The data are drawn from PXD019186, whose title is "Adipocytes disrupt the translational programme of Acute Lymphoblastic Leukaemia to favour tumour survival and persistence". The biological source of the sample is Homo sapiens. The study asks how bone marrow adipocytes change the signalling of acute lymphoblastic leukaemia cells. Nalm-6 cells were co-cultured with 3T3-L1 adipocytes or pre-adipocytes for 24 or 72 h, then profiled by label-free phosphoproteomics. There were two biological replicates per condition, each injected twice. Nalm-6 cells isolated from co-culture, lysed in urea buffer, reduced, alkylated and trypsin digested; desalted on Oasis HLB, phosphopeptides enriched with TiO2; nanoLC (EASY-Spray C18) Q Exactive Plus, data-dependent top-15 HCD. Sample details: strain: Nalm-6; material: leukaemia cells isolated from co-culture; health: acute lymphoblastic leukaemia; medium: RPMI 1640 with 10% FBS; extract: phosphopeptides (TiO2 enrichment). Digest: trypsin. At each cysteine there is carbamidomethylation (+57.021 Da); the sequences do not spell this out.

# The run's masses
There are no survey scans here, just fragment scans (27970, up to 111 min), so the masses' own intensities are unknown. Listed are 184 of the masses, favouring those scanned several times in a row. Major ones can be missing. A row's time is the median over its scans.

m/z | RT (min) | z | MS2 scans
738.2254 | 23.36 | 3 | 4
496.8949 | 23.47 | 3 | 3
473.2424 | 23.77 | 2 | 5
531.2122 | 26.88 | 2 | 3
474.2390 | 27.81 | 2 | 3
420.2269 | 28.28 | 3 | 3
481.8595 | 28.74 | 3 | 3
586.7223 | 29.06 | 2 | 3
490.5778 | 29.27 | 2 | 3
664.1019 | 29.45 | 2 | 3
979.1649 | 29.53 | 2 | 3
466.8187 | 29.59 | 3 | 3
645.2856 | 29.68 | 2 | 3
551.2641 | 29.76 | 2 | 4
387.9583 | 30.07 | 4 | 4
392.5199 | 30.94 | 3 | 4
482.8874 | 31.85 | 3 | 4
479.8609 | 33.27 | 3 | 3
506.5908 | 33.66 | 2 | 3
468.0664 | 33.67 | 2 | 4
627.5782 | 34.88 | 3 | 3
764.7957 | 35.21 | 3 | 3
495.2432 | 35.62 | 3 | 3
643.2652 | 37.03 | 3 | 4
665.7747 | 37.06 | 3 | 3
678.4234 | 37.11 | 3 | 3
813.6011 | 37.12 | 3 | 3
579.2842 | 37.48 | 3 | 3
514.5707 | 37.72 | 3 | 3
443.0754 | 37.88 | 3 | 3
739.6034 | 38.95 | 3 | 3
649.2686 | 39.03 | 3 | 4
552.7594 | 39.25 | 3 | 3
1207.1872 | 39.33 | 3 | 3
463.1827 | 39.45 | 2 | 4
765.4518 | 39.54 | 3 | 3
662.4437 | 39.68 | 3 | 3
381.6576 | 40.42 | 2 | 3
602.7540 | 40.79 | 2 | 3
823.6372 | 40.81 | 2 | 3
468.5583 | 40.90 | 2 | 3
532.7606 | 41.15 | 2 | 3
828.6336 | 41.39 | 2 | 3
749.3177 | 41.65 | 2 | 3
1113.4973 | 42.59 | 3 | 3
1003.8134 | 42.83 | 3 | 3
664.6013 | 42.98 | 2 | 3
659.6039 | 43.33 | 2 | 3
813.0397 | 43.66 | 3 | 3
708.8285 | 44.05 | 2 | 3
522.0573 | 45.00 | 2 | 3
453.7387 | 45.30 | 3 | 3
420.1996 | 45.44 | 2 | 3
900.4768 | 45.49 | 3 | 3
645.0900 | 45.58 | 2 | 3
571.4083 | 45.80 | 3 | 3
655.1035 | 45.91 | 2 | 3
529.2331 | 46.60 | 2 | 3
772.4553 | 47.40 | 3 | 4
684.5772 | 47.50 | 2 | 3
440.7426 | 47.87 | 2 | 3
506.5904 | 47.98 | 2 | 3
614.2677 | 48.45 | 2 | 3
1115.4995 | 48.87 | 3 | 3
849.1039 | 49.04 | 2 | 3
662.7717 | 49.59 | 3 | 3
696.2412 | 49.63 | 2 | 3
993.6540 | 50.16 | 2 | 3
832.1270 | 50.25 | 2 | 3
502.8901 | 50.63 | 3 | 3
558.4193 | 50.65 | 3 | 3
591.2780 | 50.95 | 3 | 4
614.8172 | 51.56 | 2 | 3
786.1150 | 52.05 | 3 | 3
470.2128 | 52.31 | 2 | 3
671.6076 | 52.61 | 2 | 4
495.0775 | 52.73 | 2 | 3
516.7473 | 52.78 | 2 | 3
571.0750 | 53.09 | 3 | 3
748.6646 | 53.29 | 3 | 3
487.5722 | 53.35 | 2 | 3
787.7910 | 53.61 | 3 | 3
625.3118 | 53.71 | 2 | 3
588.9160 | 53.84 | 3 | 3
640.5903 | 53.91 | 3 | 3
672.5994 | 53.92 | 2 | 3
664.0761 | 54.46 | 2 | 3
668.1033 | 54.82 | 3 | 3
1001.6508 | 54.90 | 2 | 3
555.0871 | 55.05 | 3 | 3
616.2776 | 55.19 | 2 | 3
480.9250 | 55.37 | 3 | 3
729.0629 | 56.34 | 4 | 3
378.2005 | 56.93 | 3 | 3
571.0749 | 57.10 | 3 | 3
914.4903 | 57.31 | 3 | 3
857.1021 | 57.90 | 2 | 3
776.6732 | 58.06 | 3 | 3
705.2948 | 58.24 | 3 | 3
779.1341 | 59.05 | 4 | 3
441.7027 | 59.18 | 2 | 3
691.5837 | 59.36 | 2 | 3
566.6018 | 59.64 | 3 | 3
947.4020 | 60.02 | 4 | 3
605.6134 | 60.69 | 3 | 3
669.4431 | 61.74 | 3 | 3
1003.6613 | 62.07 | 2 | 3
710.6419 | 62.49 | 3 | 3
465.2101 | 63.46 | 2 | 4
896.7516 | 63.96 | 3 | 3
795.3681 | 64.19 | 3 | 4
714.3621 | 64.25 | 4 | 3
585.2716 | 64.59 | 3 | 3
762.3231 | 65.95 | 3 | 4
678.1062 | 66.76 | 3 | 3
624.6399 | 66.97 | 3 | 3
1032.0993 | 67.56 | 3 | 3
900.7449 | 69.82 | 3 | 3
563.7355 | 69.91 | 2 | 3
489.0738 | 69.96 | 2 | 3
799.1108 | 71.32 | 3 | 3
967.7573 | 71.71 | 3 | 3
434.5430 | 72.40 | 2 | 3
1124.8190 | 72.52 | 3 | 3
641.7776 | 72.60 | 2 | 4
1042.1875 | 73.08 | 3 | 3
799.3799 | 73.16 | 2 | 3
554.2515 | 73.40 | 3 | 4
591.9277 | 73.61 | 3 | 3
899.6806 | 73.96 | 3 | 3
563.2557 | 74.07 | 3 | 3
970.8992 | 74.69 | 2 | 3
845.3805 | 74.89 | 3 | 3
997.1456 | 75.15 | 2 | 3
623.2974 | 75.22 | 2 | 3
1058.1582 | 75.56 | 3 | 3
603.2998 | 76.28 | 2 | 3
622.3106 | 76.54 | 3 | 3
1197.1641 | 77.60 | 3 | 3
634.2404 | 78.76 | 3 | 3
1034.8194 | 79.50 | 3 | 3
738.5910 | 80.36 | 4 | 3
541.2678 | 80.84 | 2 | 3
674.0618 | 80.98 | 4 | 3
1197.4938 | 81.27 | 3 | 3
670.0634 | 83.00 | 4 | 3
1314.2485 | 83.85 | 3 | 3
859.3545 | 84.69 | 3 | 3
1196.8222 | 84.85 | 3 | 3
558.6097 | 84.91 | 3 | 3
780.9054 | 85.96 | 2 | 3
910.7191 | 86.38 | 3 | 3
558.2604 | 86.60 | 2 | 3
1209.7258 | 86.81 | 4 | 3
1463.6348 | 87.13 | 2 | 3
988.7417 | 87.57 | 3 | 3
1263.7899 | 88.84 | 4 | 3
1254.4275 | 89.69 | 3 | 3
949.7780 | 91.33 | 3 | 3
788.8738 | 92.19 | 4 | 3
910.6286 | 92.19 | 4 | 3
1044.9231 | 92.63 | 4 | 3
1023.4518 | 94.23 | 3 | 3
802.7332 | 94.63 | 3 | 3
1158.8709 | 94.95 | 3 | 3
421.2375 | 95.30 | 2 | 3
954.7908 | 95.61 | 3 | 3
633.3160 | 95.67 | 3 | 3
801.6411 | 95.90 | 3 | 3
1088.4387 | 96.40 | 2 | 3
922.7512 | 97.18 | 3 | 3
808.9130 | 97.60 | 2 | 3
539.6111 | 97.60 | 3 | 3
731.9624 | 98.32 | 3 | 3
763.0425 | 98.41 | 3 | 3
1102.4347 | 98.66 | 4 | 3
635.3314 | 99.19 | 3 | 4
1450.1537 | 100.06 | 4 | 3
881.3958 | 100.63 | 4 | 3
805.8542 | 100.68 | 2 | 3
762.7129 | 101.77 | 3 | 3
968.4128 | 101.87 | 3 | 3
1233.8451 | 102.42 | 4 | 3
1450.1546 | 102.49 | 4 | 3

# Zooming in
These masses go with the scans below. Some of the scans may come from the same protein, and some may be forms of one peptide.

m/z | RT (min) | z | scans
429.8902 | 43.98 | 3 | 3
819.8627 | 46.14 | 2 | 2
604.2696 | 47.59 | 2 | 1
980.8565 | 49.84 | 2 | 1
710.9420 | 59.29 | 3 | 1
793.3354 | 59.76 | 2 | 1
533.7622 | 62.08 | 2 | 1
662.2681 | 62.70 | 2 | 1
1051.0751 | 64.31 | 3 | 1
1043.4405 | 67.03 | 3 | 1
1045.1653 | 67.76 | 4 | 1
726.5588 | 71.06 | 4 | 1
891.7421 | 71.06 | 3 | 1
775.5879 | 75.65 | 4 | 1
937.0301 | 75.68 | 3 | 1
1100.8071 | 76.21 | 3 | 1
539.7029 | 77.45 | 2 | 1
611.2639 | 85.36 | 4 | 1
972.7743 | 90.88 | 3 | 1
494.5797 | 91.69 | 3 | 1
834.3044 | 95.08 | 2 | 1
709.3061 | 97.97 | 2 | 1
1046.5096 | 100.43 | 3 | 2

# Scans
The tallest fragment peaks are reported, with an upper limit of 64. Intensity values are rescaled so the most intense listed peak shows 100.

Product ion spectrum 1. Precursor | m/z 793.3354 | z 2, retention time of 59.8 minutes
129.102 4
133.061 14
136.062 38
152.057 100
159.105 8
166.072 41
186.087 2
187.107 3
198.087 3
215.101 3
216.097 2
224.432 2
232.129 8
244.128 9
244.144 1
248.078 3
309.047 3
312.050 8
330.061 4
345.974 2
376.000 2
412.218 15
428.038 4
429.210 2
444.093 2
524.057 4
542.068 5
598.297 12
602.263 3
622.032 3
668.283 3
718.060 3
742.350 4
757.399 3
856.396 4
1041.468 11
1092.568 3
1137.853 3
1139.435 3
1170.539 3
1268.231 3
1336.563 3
Top candidate: KDS[Phospho]VWGSGGGQQSVN - probable, 95%
Labelled peaks:
133.061 → y1+
232.129 → y2+
244.128 → b2+
1139.435 → b11+
215.101 → y2-NH3+
429.210 → y4-H2O+
412.218 → b4-H3PO4+
598.297 → b5-H3PO4+
742.350 → b7-H3PO4+
856.396 → b9-H3PO4+
1041.468 → b11-H3PO4+

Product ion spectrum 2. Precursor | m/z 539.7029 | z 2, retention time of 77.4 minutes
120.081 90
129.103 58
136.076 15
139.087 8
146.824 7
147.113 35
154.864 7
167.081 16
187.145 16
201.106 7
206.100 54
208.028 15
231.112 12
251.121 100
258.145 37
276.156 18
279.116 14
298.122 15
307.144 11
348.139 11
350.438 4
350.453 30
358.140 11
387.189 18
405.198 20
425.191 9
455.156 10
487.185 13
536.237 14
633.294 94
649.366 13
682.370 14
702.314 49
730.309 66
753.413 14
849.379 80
Top candidate: MFS[Phospho]PMEEK - confident, 99%
Labelled peaks:
147.113 → y1+
276.156 → y2+
405.198 → y3+
536.237 → y4+
633.294 → y5+
279.116 → b2+
129.103 → y1-H2O+
258.145 → y2-H2O+
387.189 → y3-H2O+
702.314 → y6-H3PO4+
849.379 → y7-H3PO4+
425.191 → y7-H3PO4++
348.139 → b3-H3PO4+
251.121 → a2+
487.185 → int PMEE
120.081 → imm. F

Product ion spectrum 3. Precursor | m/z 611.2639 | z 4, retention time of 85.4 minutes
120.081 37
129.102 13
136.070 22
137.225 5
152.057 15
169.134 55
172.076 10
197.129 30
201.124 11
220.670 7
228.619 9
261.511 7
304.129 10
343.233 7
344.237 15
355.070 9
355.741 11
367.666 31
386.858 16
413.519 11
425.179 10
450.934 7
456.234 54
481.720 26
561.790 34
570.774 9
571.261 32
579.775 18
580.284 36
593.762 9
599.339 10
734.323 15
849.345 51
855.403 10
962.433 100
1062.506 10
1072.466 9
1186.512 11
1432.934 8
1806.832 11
Top candidate: DS[Phospho]FDDRGPSLNPVLDYDHGSR - possible, 60%; alternatively DSFDDRGPS[Phospho]LNPVLDYDHGSR - unlikely, 25%
The doubt is over which residue is modified.
Labelled peaks (top candidate):
456.234 → y4+
228.619 → y4++
571.261 → y5+
734.323 → y6+
367.666 → y6++
849.345 → y7+
425.179 → y7++
962.433 → y8+
481.720 → y8++
579.775 → y10++
386.858 → y10+++
570.774 → y10-H2O++
1072.466 → b10-H3PO4+
1186.512 → b11-H3PO4+
593.762 → b11-H3PO4++
169.134 → int PV-CO
197.129 → int PV
201.124 → int SL
120.081 → imm. F

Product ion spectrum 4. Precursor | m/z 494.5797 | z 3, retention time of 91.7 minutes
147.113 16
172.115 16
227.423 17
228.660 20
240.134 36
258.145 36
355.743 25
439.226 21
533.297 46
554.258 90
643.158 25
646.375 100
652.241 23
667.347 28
Top candidate: LAS[Phospho]GGADLALGSIEK - probable, 90%
Labelled peaks:
147.113 → y1+
533.297 → y5+
646.375 → y6+
652.241 → b7+
258.145 → y2-H2O+
439.226 → b6-H3PO4+
554.258 → b7-H3PO4+
667.347 → b8-H3PO4+

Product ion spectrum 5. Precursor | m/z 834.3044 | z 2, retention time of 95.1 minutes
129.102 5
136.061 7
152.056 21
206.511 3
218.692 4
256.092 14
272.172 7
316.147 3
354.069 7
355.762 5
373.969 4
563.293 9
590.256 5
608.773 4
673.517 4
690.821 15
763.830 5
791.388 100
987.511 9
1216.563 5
Top candidate: S[Phospho]GECS[Phospho]PVPMGSFPR - probable, 90%
Labelled peaks:
272.172 → y2+
563.293 → y5+
791.388 → y7+
987.511 → y9+
354.069 → b3+
1216.563 → y11-H3PO4+
256.092 → b3-H3PO4+

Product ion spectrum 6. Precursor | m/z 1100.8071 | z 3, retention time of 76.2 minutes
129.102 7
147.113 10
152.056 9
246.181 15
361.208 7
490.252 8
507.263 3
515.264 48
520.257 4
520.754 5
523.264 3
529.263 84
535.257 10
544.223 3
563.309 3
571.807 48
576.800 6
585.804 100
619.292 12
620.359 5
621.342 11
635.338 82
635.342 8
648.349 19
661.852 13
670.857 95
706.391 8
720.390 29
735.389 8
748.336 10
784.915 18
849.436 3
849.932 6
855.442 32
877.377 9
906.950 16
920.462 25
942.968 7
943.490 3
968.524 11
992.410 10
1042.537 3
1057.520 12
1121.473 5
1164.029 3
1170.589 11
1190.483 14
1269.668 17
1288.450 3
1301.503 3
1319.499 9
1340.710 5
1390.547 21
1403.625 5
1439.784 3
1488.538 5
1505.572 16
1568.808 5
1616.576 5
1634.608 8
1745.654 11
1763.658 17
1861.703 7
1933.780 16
Top candidate: GSGPVHISGQHLVAVEEDAES[Phospho]EDEEEEDVK - confident, 99%
Labelled peaks:
147.113 → y1+
246.181 → y2+
361.208 → y3+
490.252 → y4+
619.292 → y5+
748.336 → y6+
877.377 → y7+
992.410 → y8+
1288.450 → y10+
1488.538 → y12+
535.257 → b6+
648.349 → b7+
735.389 → b8+
920.462 → b10+
1057.520 → b11+
529.263 → b11++
1170.589 → b12+
585.804 → b12++
1269.668 → b13+
635.338 → b13++
1340.710 → b14+
670.857 → b14++
1439.784 → b15+
720.390 → b15++
1568.808 → b16+
784.915 → b16++
849.436 → b17++
906.950 → b18++
129.102 → y1-H2O+
1190.483 → y10-H3PO4+
1319.499 → y11-H3PO4+
1390.547 → y12-H3PO4+
1505.572 → y13-H3PO4+
1634.608 → y14-H3PO4+
1763.658 → y15-H3PO4+
1933.780 → y17-H3PO4+
520.257 → b11-H2O++
520.754 → b11-NH3++
576.800 → b12-H2O++
661.852 → b14-H2O++

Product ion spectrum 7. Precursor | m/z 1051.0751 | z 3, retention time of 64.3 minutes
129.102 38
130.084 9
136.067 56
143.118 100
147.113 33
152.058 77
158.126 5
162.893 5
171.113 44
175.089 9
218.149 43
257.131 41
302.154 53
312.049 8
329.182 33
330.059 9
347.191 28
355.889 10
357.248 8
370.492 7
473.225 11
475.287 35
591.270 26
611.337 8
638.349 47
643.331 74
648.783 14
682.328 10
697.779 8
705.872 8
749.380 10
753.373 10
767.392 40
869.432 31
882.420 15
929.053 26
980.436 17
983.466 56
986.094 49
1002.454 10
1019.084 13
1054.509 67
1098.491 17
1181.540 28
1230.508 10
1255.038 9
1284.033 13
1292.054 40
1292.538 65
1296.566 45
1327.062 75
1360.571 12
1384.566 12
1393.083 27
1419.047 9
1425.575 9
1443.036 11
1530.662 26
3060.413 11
Top candidate: GLMAGGRPEGQYS[Phospho]EDEDT[Phospho]DTDEYKEAK - probable, 95%
Labelled peaks:
147.113 → y1+
218.149 → y2+
347.191 → y3+
475.287 → y4+
638.349 → y5+
767.392 → y6+
882.420 → y7+
983.466 → y8+
1098.491 → y9+
171.113 → b2+
302.154 → b3+
643.331 → b7+
869.432 → b9+
1054.509 → b11+
1384.566 → b13+
129.102 → y1-H2O+
130.084 → y1-NH3+
329.182 → y3-H2O+
749.380 → y6-H2O+
1181.540 → y10-H3PO4+
591.270 → y10-H3PO4++
1296.566 → y11-H3PO4+
648.783 → y11-H3PO4++
1530.662 → b15-H3PO4+
143.118 → a2+

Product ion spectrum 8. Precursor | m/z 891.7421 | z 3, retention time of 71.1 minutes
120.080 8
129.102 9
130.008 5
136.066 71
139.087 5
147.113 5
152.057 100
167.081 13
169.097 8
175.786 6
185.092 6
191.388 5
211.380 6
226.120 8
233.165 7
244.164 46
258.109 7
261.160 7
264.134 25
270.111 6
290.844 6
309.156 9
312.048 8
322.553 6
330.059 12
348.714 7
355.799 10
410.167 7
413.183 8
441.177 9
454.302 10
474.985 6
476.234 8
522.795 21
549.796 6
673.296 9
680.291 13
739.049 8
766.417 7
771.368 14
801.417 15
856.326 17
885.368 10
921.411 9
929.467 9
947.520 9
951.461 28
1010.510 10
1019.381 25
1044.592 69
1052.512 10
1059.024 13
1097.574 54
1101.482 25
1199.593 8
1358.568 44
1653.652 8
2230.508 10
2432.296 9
Top candidate: YAGM[Oxidation]ALTNLTFGDVANKATLCS[Phospho]MK - unlikely, 25%; alternatively YAGM[Oxidation]ALTNLTFGDVANKAT[Phospho]LCSMK - unlikely, 20%; alternatively anything else - possible, 55%
The doubt is over which residue is modified.
Labelled peaks (top candidate):
147.113 → y1+
410.167 → y6++
951.461 → b9+
1052.512 → b10+
1199.593 → b11+
129.102 → y1-H2O+
264.134 → a3+
120.080 → imm. F

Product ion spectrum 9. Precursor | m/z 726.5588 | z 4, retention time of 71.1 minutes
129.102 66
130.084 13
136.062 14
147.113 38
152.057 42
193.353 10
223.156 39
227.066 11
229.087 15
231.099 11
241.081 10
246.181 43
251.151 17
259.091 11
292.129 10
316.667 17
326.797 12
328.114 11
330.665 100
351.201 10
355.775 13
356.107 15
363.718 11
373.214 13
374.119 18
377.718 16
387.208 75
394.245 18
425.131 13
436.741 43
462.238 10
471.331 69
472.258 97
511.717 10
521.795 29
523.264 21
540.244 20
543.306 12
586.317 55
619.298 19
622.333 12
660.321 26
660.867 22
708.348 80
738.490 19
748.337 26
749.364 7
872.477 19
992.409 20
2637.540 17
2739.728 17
Against scan 6, the neutral mass is about 397.19 Da lighter. The peaks in common include scan 6's y1+, y2+, y5+, y6+ and y8+. Moved by the same mass, divided by the ion's charge: scan 6's b7+ to 251.151 (b2+ here), b10+ to 523.264 (b5+ here), b11+ to 660.321 (b6+ here), b11++ to 330.665 (b6++ here), b12++ to 387.208 (b7++ here).
Top candidate: HISGQHLVAVEEDAES[Phospho]EDEEEEDVK - confident, 99%
Labelled peaks:
147.113 → y1+
246.181 → y2+
619.298 → y5+
748.337 → y6+
992.409 → y8+
251.151 → b2+
523.264 → b5+
660.321 → b6+
330.665 → b6++
387.208 → b7++
872.477 → b8+
436.741 → b8++
472.258 → b9++
521.795 → b10++
586.317 → b11++
708.348 → b13++
129.102 → y1-H2O+
130.084 → y1-NH3+
223.156 → a2+
231.099 → int EE-CO
241.081 → int EE-H2O
259.091 → int EE
356.107 → int EED-H2O
374.119 → int EED

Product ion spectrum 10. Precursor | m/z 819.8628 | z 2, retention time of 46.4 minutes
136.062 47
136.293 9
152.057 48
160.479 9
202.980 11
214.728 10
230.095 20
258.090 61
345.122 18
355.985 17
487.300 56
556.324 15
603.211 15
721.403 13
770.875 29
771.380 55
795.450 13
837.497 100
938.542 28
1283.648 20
Top candidate: PCSEETPAIS[Phospho]PSKR - probable, 90%
Labelled peaks:
487.300 → y4+
258.090 → b2+
345.122 → b3+
603.211 → b5+
556.324 → y5-H3PO4+
837.497 → y8-H3PO4+
938.542 → y9-H3PO4+
1283.648 → y12-H3PO4+
230.095 → a2+
770.875 → p-H3PO4++

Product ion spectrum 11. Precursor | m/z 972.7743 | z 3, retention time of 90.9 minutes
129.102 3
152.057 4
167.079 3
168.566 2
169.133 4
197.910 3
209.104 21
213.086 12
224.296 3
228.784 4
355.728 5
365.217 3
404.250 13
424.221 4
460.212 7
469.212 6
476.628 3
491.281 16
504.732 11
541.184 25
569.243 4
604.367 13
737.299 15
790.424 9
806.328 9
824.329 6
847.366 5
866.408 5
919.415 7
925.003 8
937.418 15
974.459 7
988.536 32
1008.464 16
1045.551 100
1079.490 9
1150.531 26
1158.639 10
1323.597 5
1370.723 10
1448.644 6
Top candidate: AHCGDPVSLAAAGDGS[Phospho]PDIGPTGELSGSLK - confident, 99%
Labelled peaks:
404.250 → y4+
491.281 → y5+
604.367 → y6+
790.424 → y8+
988.536 → y10+
1045.551 → y11+
1158.639 → y12+
1370.723 → y14+
919.415 → y19++
209.104 → b2+
541.184 → b5+
737.299 → b7+
824.329 → b8+
937.418 → b9+
469.212 → b9++
1008.464 → b10+
504.732 → b10++
1079.490 → b11+
1150.531 → b12+
129.102 → y1-H2O+
806.328 → b8-H2O+
460.212 → b9-H2O++
1448.644 → b16-H3PO4+
213.086 → int DP

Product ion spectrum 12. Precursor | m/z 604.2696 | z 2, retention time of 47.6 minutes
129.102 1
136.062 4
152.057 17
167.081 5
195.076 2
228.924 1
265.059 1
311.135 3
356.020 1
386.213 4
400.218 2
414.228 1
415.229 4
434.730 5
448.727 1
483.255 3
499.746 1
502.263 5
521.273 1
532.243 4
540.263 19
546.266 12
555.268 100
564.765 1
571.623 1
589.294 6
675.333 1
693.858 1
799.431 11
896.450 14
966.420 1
Top candidate: SGPS[Phospho]PLSSPNGK - confident, 99%
Labelled peaks:
415.229 → y4+
502.263 → y5+
589.294 → y6+
799.431 → y8+
400.218 → y8++
966.420 → y9+
532.243 → y10++
129.102 → y1-H2O+
434.730 → y9-H3PO4++
483.255 → y10-H3PO4++
311.135 → b4-H3PO4+
521.273 → b6-H3PO4+

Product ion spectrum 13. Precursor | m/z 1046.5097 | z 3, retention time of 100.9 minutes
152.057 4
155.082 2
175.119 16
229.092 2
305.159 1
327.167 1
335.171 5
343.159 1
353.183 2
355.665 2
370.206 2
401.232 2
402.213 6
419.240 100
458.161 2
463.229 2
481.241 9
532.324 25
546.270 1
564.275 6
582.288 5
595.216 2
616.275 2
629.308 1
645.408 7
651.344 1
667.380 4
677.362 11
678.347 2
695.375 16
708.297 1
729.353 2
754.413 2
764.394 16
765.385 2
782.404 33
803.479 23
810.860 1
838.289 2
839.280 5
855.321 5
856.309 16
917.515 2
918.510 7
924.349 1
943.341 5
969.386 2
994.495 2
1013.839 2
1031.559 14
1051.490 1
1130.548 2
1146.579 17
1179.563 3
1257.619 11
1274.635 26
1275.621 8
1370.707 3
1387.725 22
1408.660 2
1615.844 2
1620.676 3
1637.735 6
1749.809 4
Top candidate: PGPTQTLSPN[Deamidated]GENNNDIIQDNNGTIIPFR - possible, 50%; alternatively PGPTQTLSPNGEN[Deamidated]NNDIIQDNNGTIIPFR - unlikely, 15%; alternatively PGPTQTLSPNGENN[Deamidated]NDIIQDNNGTIIPFR - unlikely, 15%; alternatively PGPTQTLSPNGENNN[Deamidated]DIIQDNNGTIIPFR - unlikely, 10%
The doubt is over which residue is modified.
Labelled peaks (top candidate):
175.119 → y1+
419.240 → y3+
532.324 → y4+
645.408 → y5+
803.479 → y7+
917.515 → y8+
1031.559 → y9+
1146.579 → y10+
1274.635 → y11+
1387.725 → y12+
1615.844 → y14+
155.082 → b2+
353.183 → b4+
481.241 → b5+
582.288 → b6+
695.375 → b7+
782.404 → b8+
994.495 → b10+
1051.490 → b11+
305.159 → y2-NH3+
401.232 → y3-H2O+
402.213 → y3-NH3+
1257.619 → y11-NH3+
629.308 → y11-NH3++
1370.707 → y12-NH3+
335.171 → b4-H2O+
463.229 → b5-H2O+
564.275 → b6-H2O+
677.362 → b7-H2O+
678.347 → b7-NH3+
764.394 → b8-H2O+
765.385 → b8-NH3+
1620.676 → b16-NH3+
667.380 → a7+
754.413 → a8+
229.092 → int NN
327.167 → int PTQ
343.159 → int NDI
458.161 → int NNND

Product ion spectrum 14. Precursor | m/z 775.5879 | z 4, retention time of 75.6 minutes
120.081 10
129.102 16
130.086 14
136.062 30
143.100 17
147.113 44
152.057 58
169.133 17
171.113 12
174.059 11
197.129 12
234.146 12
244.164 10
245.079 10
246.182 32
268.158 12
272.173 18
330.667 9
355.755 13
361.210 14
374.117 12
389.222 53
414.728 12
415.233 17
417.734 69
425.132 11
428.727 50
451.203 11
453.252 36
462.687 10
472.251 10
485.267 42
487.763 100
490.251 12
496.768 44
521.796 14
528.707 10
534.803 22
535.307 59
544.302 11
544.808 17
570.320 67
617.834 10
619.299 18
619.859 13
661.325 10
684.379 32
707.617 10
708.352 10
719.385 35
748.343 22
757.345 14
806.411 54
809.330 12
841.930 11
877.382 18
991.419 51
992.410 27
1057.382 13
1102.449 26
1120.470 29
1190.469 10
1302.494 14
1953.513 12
Against scan 9, the neutral mass is about 196.12 Da heavier. Shared peaks include scan 9's y1+, y2+, y5+, y6+ and y8+. Moved by the same mass, divided by the ion's charge: scan 9's b5+ to 719.385 (b7+ here), b6++ to 428.727 (b8++ here), b7++ to 485.267 (b9++ here), b8++ to 534.803 (b10++ here), b9++ to 570.320 (b11++ here).
Top candidate: PVHISGQHLVAVEEDAES[Phospho]EDEEEEDVK - confident, 99%
Labelled peaks:
147.113 → y1+
246.182 → y2+
361.210 → y3+
490.251 → y4+
619.299 → y5+
748.343 → y6+
877.382 → y7+
992.410 → y8+
197.129 → b2+
719.385 → b7+
428.727 → b8++
485.267 → b9++
534.803 → b10++
570.320 → b11++
619.859 → b12++
684.379 → b13++
806.411 → b15++
841.930 → b16++
129.102 → y1-H2O+
130.086 → y1-NH3+
1190.469 → y10-H3PO4+
169.133 → a2+

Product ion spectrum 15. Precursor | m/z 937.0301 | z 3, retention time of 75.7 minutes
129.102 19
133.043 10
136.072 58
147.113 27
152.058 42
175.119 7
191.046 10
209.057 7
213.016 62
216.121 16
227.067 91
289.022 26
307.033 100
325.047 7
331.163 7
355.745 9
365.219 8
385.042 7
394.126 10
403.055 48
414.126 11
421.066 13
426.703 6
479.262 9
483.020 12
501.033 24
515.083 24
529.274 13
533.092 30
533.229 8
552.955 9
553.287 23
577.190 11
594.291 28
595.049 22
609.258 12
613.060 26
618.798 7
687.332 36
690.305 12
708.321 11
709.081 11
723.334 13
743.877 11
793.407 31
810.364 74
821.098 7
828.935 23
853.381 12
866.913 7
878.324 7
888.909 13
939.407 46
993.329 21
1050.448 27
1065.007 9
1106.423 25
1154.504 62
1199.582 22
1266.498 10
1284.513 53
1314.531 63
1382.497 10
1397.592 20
Top candidate: SKDYDVYS[Phospho]DNDICSQESEDNFAK - probable, 90%; alternatively S[Phospho]KDYDVYSDNDICSQESEDNFAK - unlikely, 5%
The doubt is over which residue is modified.
Labelled peaks (top candidate):
147.113 → y1+
365.219 → y3+
479.262 → y4+
594.291 → y5+
723.334 → y6+
810.364 → y7+
939.407 → y8+
1154.504 → y10+
1314.531 → y11+
331.163 → b3+
609.258 → b5+
708.321 → b6+
1382.497 → b11+
129.102 → y1-H2O+
1050.448 → y9-NH3+
690.305 → b6-H2O+
853.381 → b7-H2O+
1284.513 → b11-H3PO4+
1397.592 → b12-H3PO4+
394.126 → int DYD
133.043 → imm. C(cam)

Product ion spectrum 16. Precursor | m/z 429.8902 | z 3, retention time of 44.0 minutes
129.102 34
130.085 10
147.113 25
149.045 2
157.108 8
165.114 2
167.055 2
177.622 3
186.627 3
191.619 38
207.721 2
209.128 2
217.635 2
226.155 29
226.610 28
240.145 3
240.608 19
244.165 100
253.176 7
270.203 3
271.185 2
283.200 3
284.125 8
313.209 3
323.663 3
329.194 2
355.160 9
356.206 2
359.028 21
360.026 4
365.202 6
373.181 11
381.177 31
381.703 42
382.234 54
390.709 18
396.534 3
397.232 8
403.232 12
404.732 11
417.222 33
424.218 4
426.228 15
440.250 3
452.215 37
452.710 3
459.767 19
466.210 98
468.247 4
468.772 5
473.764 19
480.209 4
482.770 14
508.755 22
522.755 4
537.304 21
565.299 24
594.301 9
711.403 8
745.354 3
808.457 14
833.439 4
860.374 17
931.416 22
Top candidate: RRS[Phospho]PPADAIPK - confident, 99%
Labelled peaks:
147.113 → y1+
244.165 → y2+
711.403 → y7+
356.206 → y7++
808.457 → y8+
404.732 → y8++
313.209 → b2+
157.108 → b2++
480.209 → b3+
240.608 → b3++
745.354 → b6+
373.181 → b6++
860.374 → b7+
931.416 → b8+
466.210 → b8++
522.755 → b9++
129.102 → y1-H2O+
130.085 → y1-NH3+
226.155 → y2-H2O+
382.234 → b3-H3PO4+
191.619 → b3-H3PO4++
240.145 → b4-H3PO4++
381.703 → b7-H3PO4++
833.439 → b8-H3PO4+
417.222 → b8-H3PO4++
473.764 → b9-H3PO4++
452.215 → a3+
397.232 → p-H3PO4+++
424.218 → p-NH3+++
284.125 → int PAD
355.160 → int PADA
381.177 → int PPAD
468.247 → int PADAI
565.299 → int PPADAI

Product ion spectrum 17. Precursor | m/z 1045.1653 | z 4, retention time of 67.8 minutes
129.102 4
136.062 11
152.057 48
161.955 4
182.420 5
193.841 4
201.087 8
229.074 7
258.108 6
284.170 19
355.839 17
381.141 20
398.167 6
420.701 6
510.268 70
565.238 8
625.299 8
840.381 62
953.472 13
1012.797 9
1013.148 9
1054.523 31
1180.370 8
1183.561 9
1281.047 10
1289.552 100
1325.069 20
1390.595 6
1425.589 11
Top candidate: QAS[Phospho]EQENEDSMAEAPESNHPEDQETMETISQDPEHK - possible, 50%; alternatively QASEQENEDS[Phospho]MAEAPESNHPEDQETMETISQDPEHK - unlikely, 35%
The doubt is over which residue is modified.
Labelled peaks (top candidate):
284.170 → y2+
510.268 → y4+
625.299 → y5+
840.381 → y7+
420.701 → y7++
953.472 → y8+
1054.523 → y9+
1183.561 → y10+
1289.552 → y22++
1325.069 → y23++
1013.148 → y35++++
129.102 → y1-H2O+
1281.047 → y22-NH3++
398.167 → b4-H3PO4+
1180.370 → b10-H2O+
201.087 → int AE
258.108 → int EQ
565.238 → int PESNH

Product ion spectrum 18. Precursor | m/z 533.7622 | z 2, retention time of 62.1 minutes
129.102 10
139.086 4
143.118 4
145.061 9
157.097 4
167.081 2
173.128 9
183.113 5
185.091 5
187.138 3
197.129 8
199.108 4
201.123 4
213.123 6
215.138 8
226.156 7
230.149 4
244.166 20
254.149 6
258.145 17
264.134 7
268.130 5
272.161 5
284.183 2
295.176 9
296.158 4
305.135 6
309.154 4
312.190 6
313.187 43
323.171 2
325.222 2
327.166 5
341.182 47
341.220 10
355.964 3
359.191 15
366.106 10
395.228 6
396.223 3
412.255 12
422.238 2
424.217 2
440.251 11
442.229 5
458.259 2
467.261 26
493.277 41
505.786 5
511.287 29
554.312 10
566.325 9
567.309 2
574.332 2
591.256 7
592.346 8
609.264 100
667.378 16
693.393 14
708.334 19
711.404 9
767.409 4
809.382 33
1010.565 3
Top candidate: SGLTVPTS[Phospho]PK - confident, 99%
Labelled peaks:
244.166 → y2+
609.264 → y5+
305.135 → y5++
708.334 → y6+
809.382 → y7+
145.061 → b2+
258.145 → b3+
359.191 → b4+
458.259 → b5+
129.102 → y1-H2O+
226.156 → y2-H2O+
313.187 → y3-H3PO4+
511.287 → y5-H3PO4+
591.256 → y5-H2O+
711.404 → y7-H3PO4+
341.182 → b4-H2O+
440.251 → b5-H2O+
230.149 → a3+
173.128 → int TV-CO
183.113 → int TV-H2O
197.129 → int VP
199.108 → int PT
201.123 → int TV
215.138 → int LT
254.149 → int GLT-H2O
272.161 → int GLT
366.106 → int PTS[Phospho]

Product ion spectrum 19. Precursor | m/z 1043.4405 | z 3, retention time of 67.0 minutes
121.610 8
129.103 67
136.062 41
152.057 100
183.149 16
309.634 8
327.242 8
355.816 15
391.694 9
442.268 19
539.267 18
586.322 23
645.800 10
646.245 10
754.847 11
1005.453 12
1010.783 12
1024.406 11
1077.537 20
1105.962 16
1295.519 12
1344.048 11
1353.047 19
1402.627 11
Top candidate: KVVDYSQFQES[Phospho]DDADEDYGRDSGPPTK - possible, 45%; alternatively KVVDYS[Phospho]QFQESDDADEDYGRDSGPPTK - unlikely, 10%; alternatively anything else - possible, 45%
The doubt is over which residue is modified.
Labelled peaks (top candidate):
586.322 → y6+
1077.537 → y10+
539.267 → y10++
327.242 → b3+
442.268 → b4+
1344.048 → b23++
129.103 → y1-H2O+
1105.962 → y20-H3PO4++
1010.783 → p-H3PO4+++

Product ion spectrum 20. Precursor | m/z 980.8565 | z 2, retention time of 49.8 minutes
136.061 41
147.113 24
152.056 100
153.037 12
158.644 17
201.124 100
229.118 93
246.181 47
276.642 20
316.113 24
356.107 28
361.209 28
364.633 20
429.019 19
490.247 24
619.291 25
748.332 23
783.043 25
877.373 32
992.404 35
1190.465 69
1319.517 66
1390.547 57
Compared with scan 9, the neutral mass is about 942.51 Da lighter. Recurring here: scan 9's y1+, y2+, y5+, y6+ and y8+.
Top candidate: VEEDAES[Phospho]EDEEEEDVK - confident, 99%
Labelled peaks:
147.113 → y1+
246.181 → y2+
361.209 → y3+
490.247 → y4+
619.291 → y5+
748.332 → y6+
877.373 → y7+
992.404 → y8+
229.118 → b2+
1190.465 → y10-H3PO4+
1319.517 → y11-H3PO4+
1390.547 → y12-H3PO4+
201.124 → a2+
316.113 → int EDA

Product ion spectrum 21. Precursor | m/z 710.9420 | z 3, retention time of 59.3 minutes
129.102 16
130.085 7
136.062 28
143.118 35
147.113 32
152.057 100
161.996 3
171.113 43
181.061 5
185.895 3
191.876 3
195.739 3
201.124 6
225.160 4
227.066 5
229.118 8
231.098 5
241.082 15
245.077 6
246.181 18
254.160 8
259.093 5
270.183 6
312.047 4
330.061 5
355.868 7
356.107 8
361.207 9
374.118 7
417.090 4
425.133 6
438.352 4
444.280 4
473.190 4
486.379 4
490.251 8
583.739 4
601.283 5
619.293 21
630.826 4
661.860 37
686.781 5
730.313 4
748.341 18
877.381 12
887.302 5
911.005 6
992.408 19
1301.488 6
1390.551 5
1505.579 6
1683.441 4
Compared with scan 20, this peptide measures about 170.11 Da heavier. Shared peaks include that scan's y1+, y2+, y3+, y4+, y5+, y6+, y7+ and y8+.
Top candidate: VAVEEDAES[Phospho]EDEEEEDVK - confident, 99%
Labelled peaks:
147.113 → y1+
246.181 → y2+
361.207 → y3+
490.251 → y4+
619.293 → y5+
748.341 → y6+
877.381 → y7+
992.408 → y8+
171.113 → b2+
270.183 → b3+
129.102 → y1-H2O+
130.085 → y1-NH3+
601.283 → y5-H2O+
1390.551 → y12-H3PO4+
1505.579 → y13-H3PO4+
143.118 → a2+
201.124 → int VE-CO
227.066 → int ED-H2O
229.118 → int VE
231.098 → int EE-CO
241.082 → int EE-H2O
245.077 → int ED
259.093 → int EE
356.107 → int EED-H2O
374.118 → int EED
473.190 → int VEED

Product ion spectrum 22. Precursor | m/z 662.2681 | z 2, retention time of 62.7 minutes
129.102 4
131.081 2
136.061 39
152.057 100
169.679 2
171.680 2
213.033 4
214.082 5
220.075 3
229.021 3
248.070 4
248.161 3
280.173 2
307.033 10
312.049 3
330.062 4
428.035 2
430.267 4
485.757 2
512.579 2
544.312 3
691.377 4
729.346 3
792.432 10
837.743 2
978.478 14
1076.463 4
Top candidate: SCGETFNS[Phospho]ITK - probable, 95%
Labelled peaks:
248.161 → y2+
1076.463 → y9+
248.070 → b2+
129.102 → y1-H2O+
430.267 → y4-H3PO4+
544.312 → y5-H3PO4+
691.377 → y6-H3PO4+
792.432 → y7-H3PO4+
978.478 → y9-H3PO4+
220.075 → a2+

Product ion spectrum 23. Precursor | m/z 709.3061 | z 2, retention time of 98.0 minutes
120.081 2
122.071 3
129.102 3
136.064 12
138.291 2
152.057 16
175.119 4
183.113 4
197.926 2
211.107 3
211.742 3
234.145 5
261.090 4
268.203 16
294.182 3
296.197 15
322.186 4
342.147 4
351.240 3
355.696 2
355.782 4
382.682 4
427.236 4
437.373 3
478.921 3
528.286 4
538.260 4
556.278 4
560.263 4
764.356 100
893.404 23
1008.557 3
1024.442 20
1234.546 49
Top candidate: LS[Phospho]LMEPESEFR - confident, 99%
Labelled peaks:
175.119 → y1+
322.186 → y2+
538.260 → y4+
764.356 → y6+
382.682 → y6++
893.404 → y7+
1024.442 → y8+
560.263 → y9-H2O++
183.113 → b2-H3PO4+
296.197 → b3-H3PO4+
427.236 → b4-H3PO4+
556.278 → b5-H3PO4+
261.090 → int ME
120.081 → imm. F

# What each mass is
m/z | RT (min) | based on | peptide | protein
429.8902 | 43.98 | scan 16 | RRS[Phospho]PPADAIPK | RCC1
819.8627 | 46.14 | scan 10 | PCSEETPAIS[Phospho]PSKR | DUT
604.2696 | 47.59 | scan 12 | SGPS[Phospho]PLSSPNGK | ANKRD17
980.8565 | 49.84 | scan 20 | VEEDAES[Phospho]EDEEEEDVK | NPM1
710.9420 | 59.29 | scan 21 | VAVEEDAES[Phospho]EDEEEEDVK | NPM1
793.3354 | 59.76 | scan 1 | KDS[Phospho]VWGSGGGQQSVN | PDCD4
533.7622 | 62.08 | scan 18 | SGLTVPTS[Phospho]PK | PDCD4
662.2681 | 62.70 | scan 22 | SCGETFNS[Phospho]ITK | FGD3
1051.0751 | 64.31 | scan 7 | GLMAGGRPEGQYS[Phospho]EDEDT[Phospho]DTDEYKEAK | RIC8A
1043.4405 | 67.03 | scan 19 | KVVDYSQFQES[Phospho]DDADEDYGRDSGPPTK (only a guess) | NUCKS1, if the peptide is right
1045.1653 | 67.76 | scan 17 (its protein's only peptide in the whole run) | QAS[Phospho]EQENEDSMAEAPESNHPEDQETMETISQDPEHK (site uncertain) | TRMT6 (rests on one peptide)
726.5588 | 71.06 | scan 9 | HISGQHLVAVEEDAES[Phospho]EDEEEEDVK | NPM1
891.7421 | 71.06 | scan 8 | YAGM[Oxidation]ALTNLTFGDVANKATLCS[Phospho]MK (only a guess) | APC, if the peptide is right
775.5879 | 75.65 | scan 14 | PVHISGQHLVAVEEDAES[Phospho]EDEEEEDVK | NPM1
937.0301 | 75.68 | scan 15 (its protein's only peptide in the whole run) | SKDYDVYS[Phospho]DNDICSQESEDNFAK (site uncertain) | ZC3H8 (rests on one peptide)
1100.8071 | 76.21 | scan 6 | GSGPVHISGQHLVAVEEDAES[Phospho]EDEEEEDVK | NPM1
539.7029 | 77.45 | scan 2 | MFS[Phospho]PMEEK | AFF4
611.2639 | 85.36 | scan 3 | DS[Phospho]FDDRGPSLNPVLDYDHGSR (site uncertain) | MATR3
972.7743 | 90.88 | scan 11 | AHCGDPVSLAAAGDGS[Phospho]PDIGPTGELSGSLK | FGD3
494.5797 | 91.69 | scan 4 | LAS[Phospho]GGADLALGSIEK | PLIN1
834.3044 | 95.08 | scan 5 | S[Phospho]GECS[Phospho]PVPMGSFPR | APC
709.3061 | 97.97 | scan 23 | LS[Phospho]LMEPESEFR | PLIN1
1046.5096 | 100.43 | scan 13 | PGPTQTLSPN[Deamidated]GENNNDIIQDNNGTIIPFR (site uncertain) | MAPRE2

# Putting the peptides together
- Scans 1 and 18: 2 peptides of Programmed cell death protein 4 (PDCD4, Q53EL6). These scans cover residues 87-96 and 311-325 of its 469 residues.
- Scans 4 and 23: 2 peptides of Perilipin-1 (PLIN1, O60240). These scans cover residues 172-186 and 407-417 of its 522 residues.
- Scans 6, 9, 14, 20 and 21: 5 peptides of Nucleophosmin (NPM1, P06748). These scans cover residues 105-134 of its 294 residues.
- Scans 11 and 22: 2 peptides of FYVE, RhoGEF and PH domain-containing protein 3 (FGD3, Q5JSP0). These scans cover residues 41-70 and 540-550 of its 725 residues.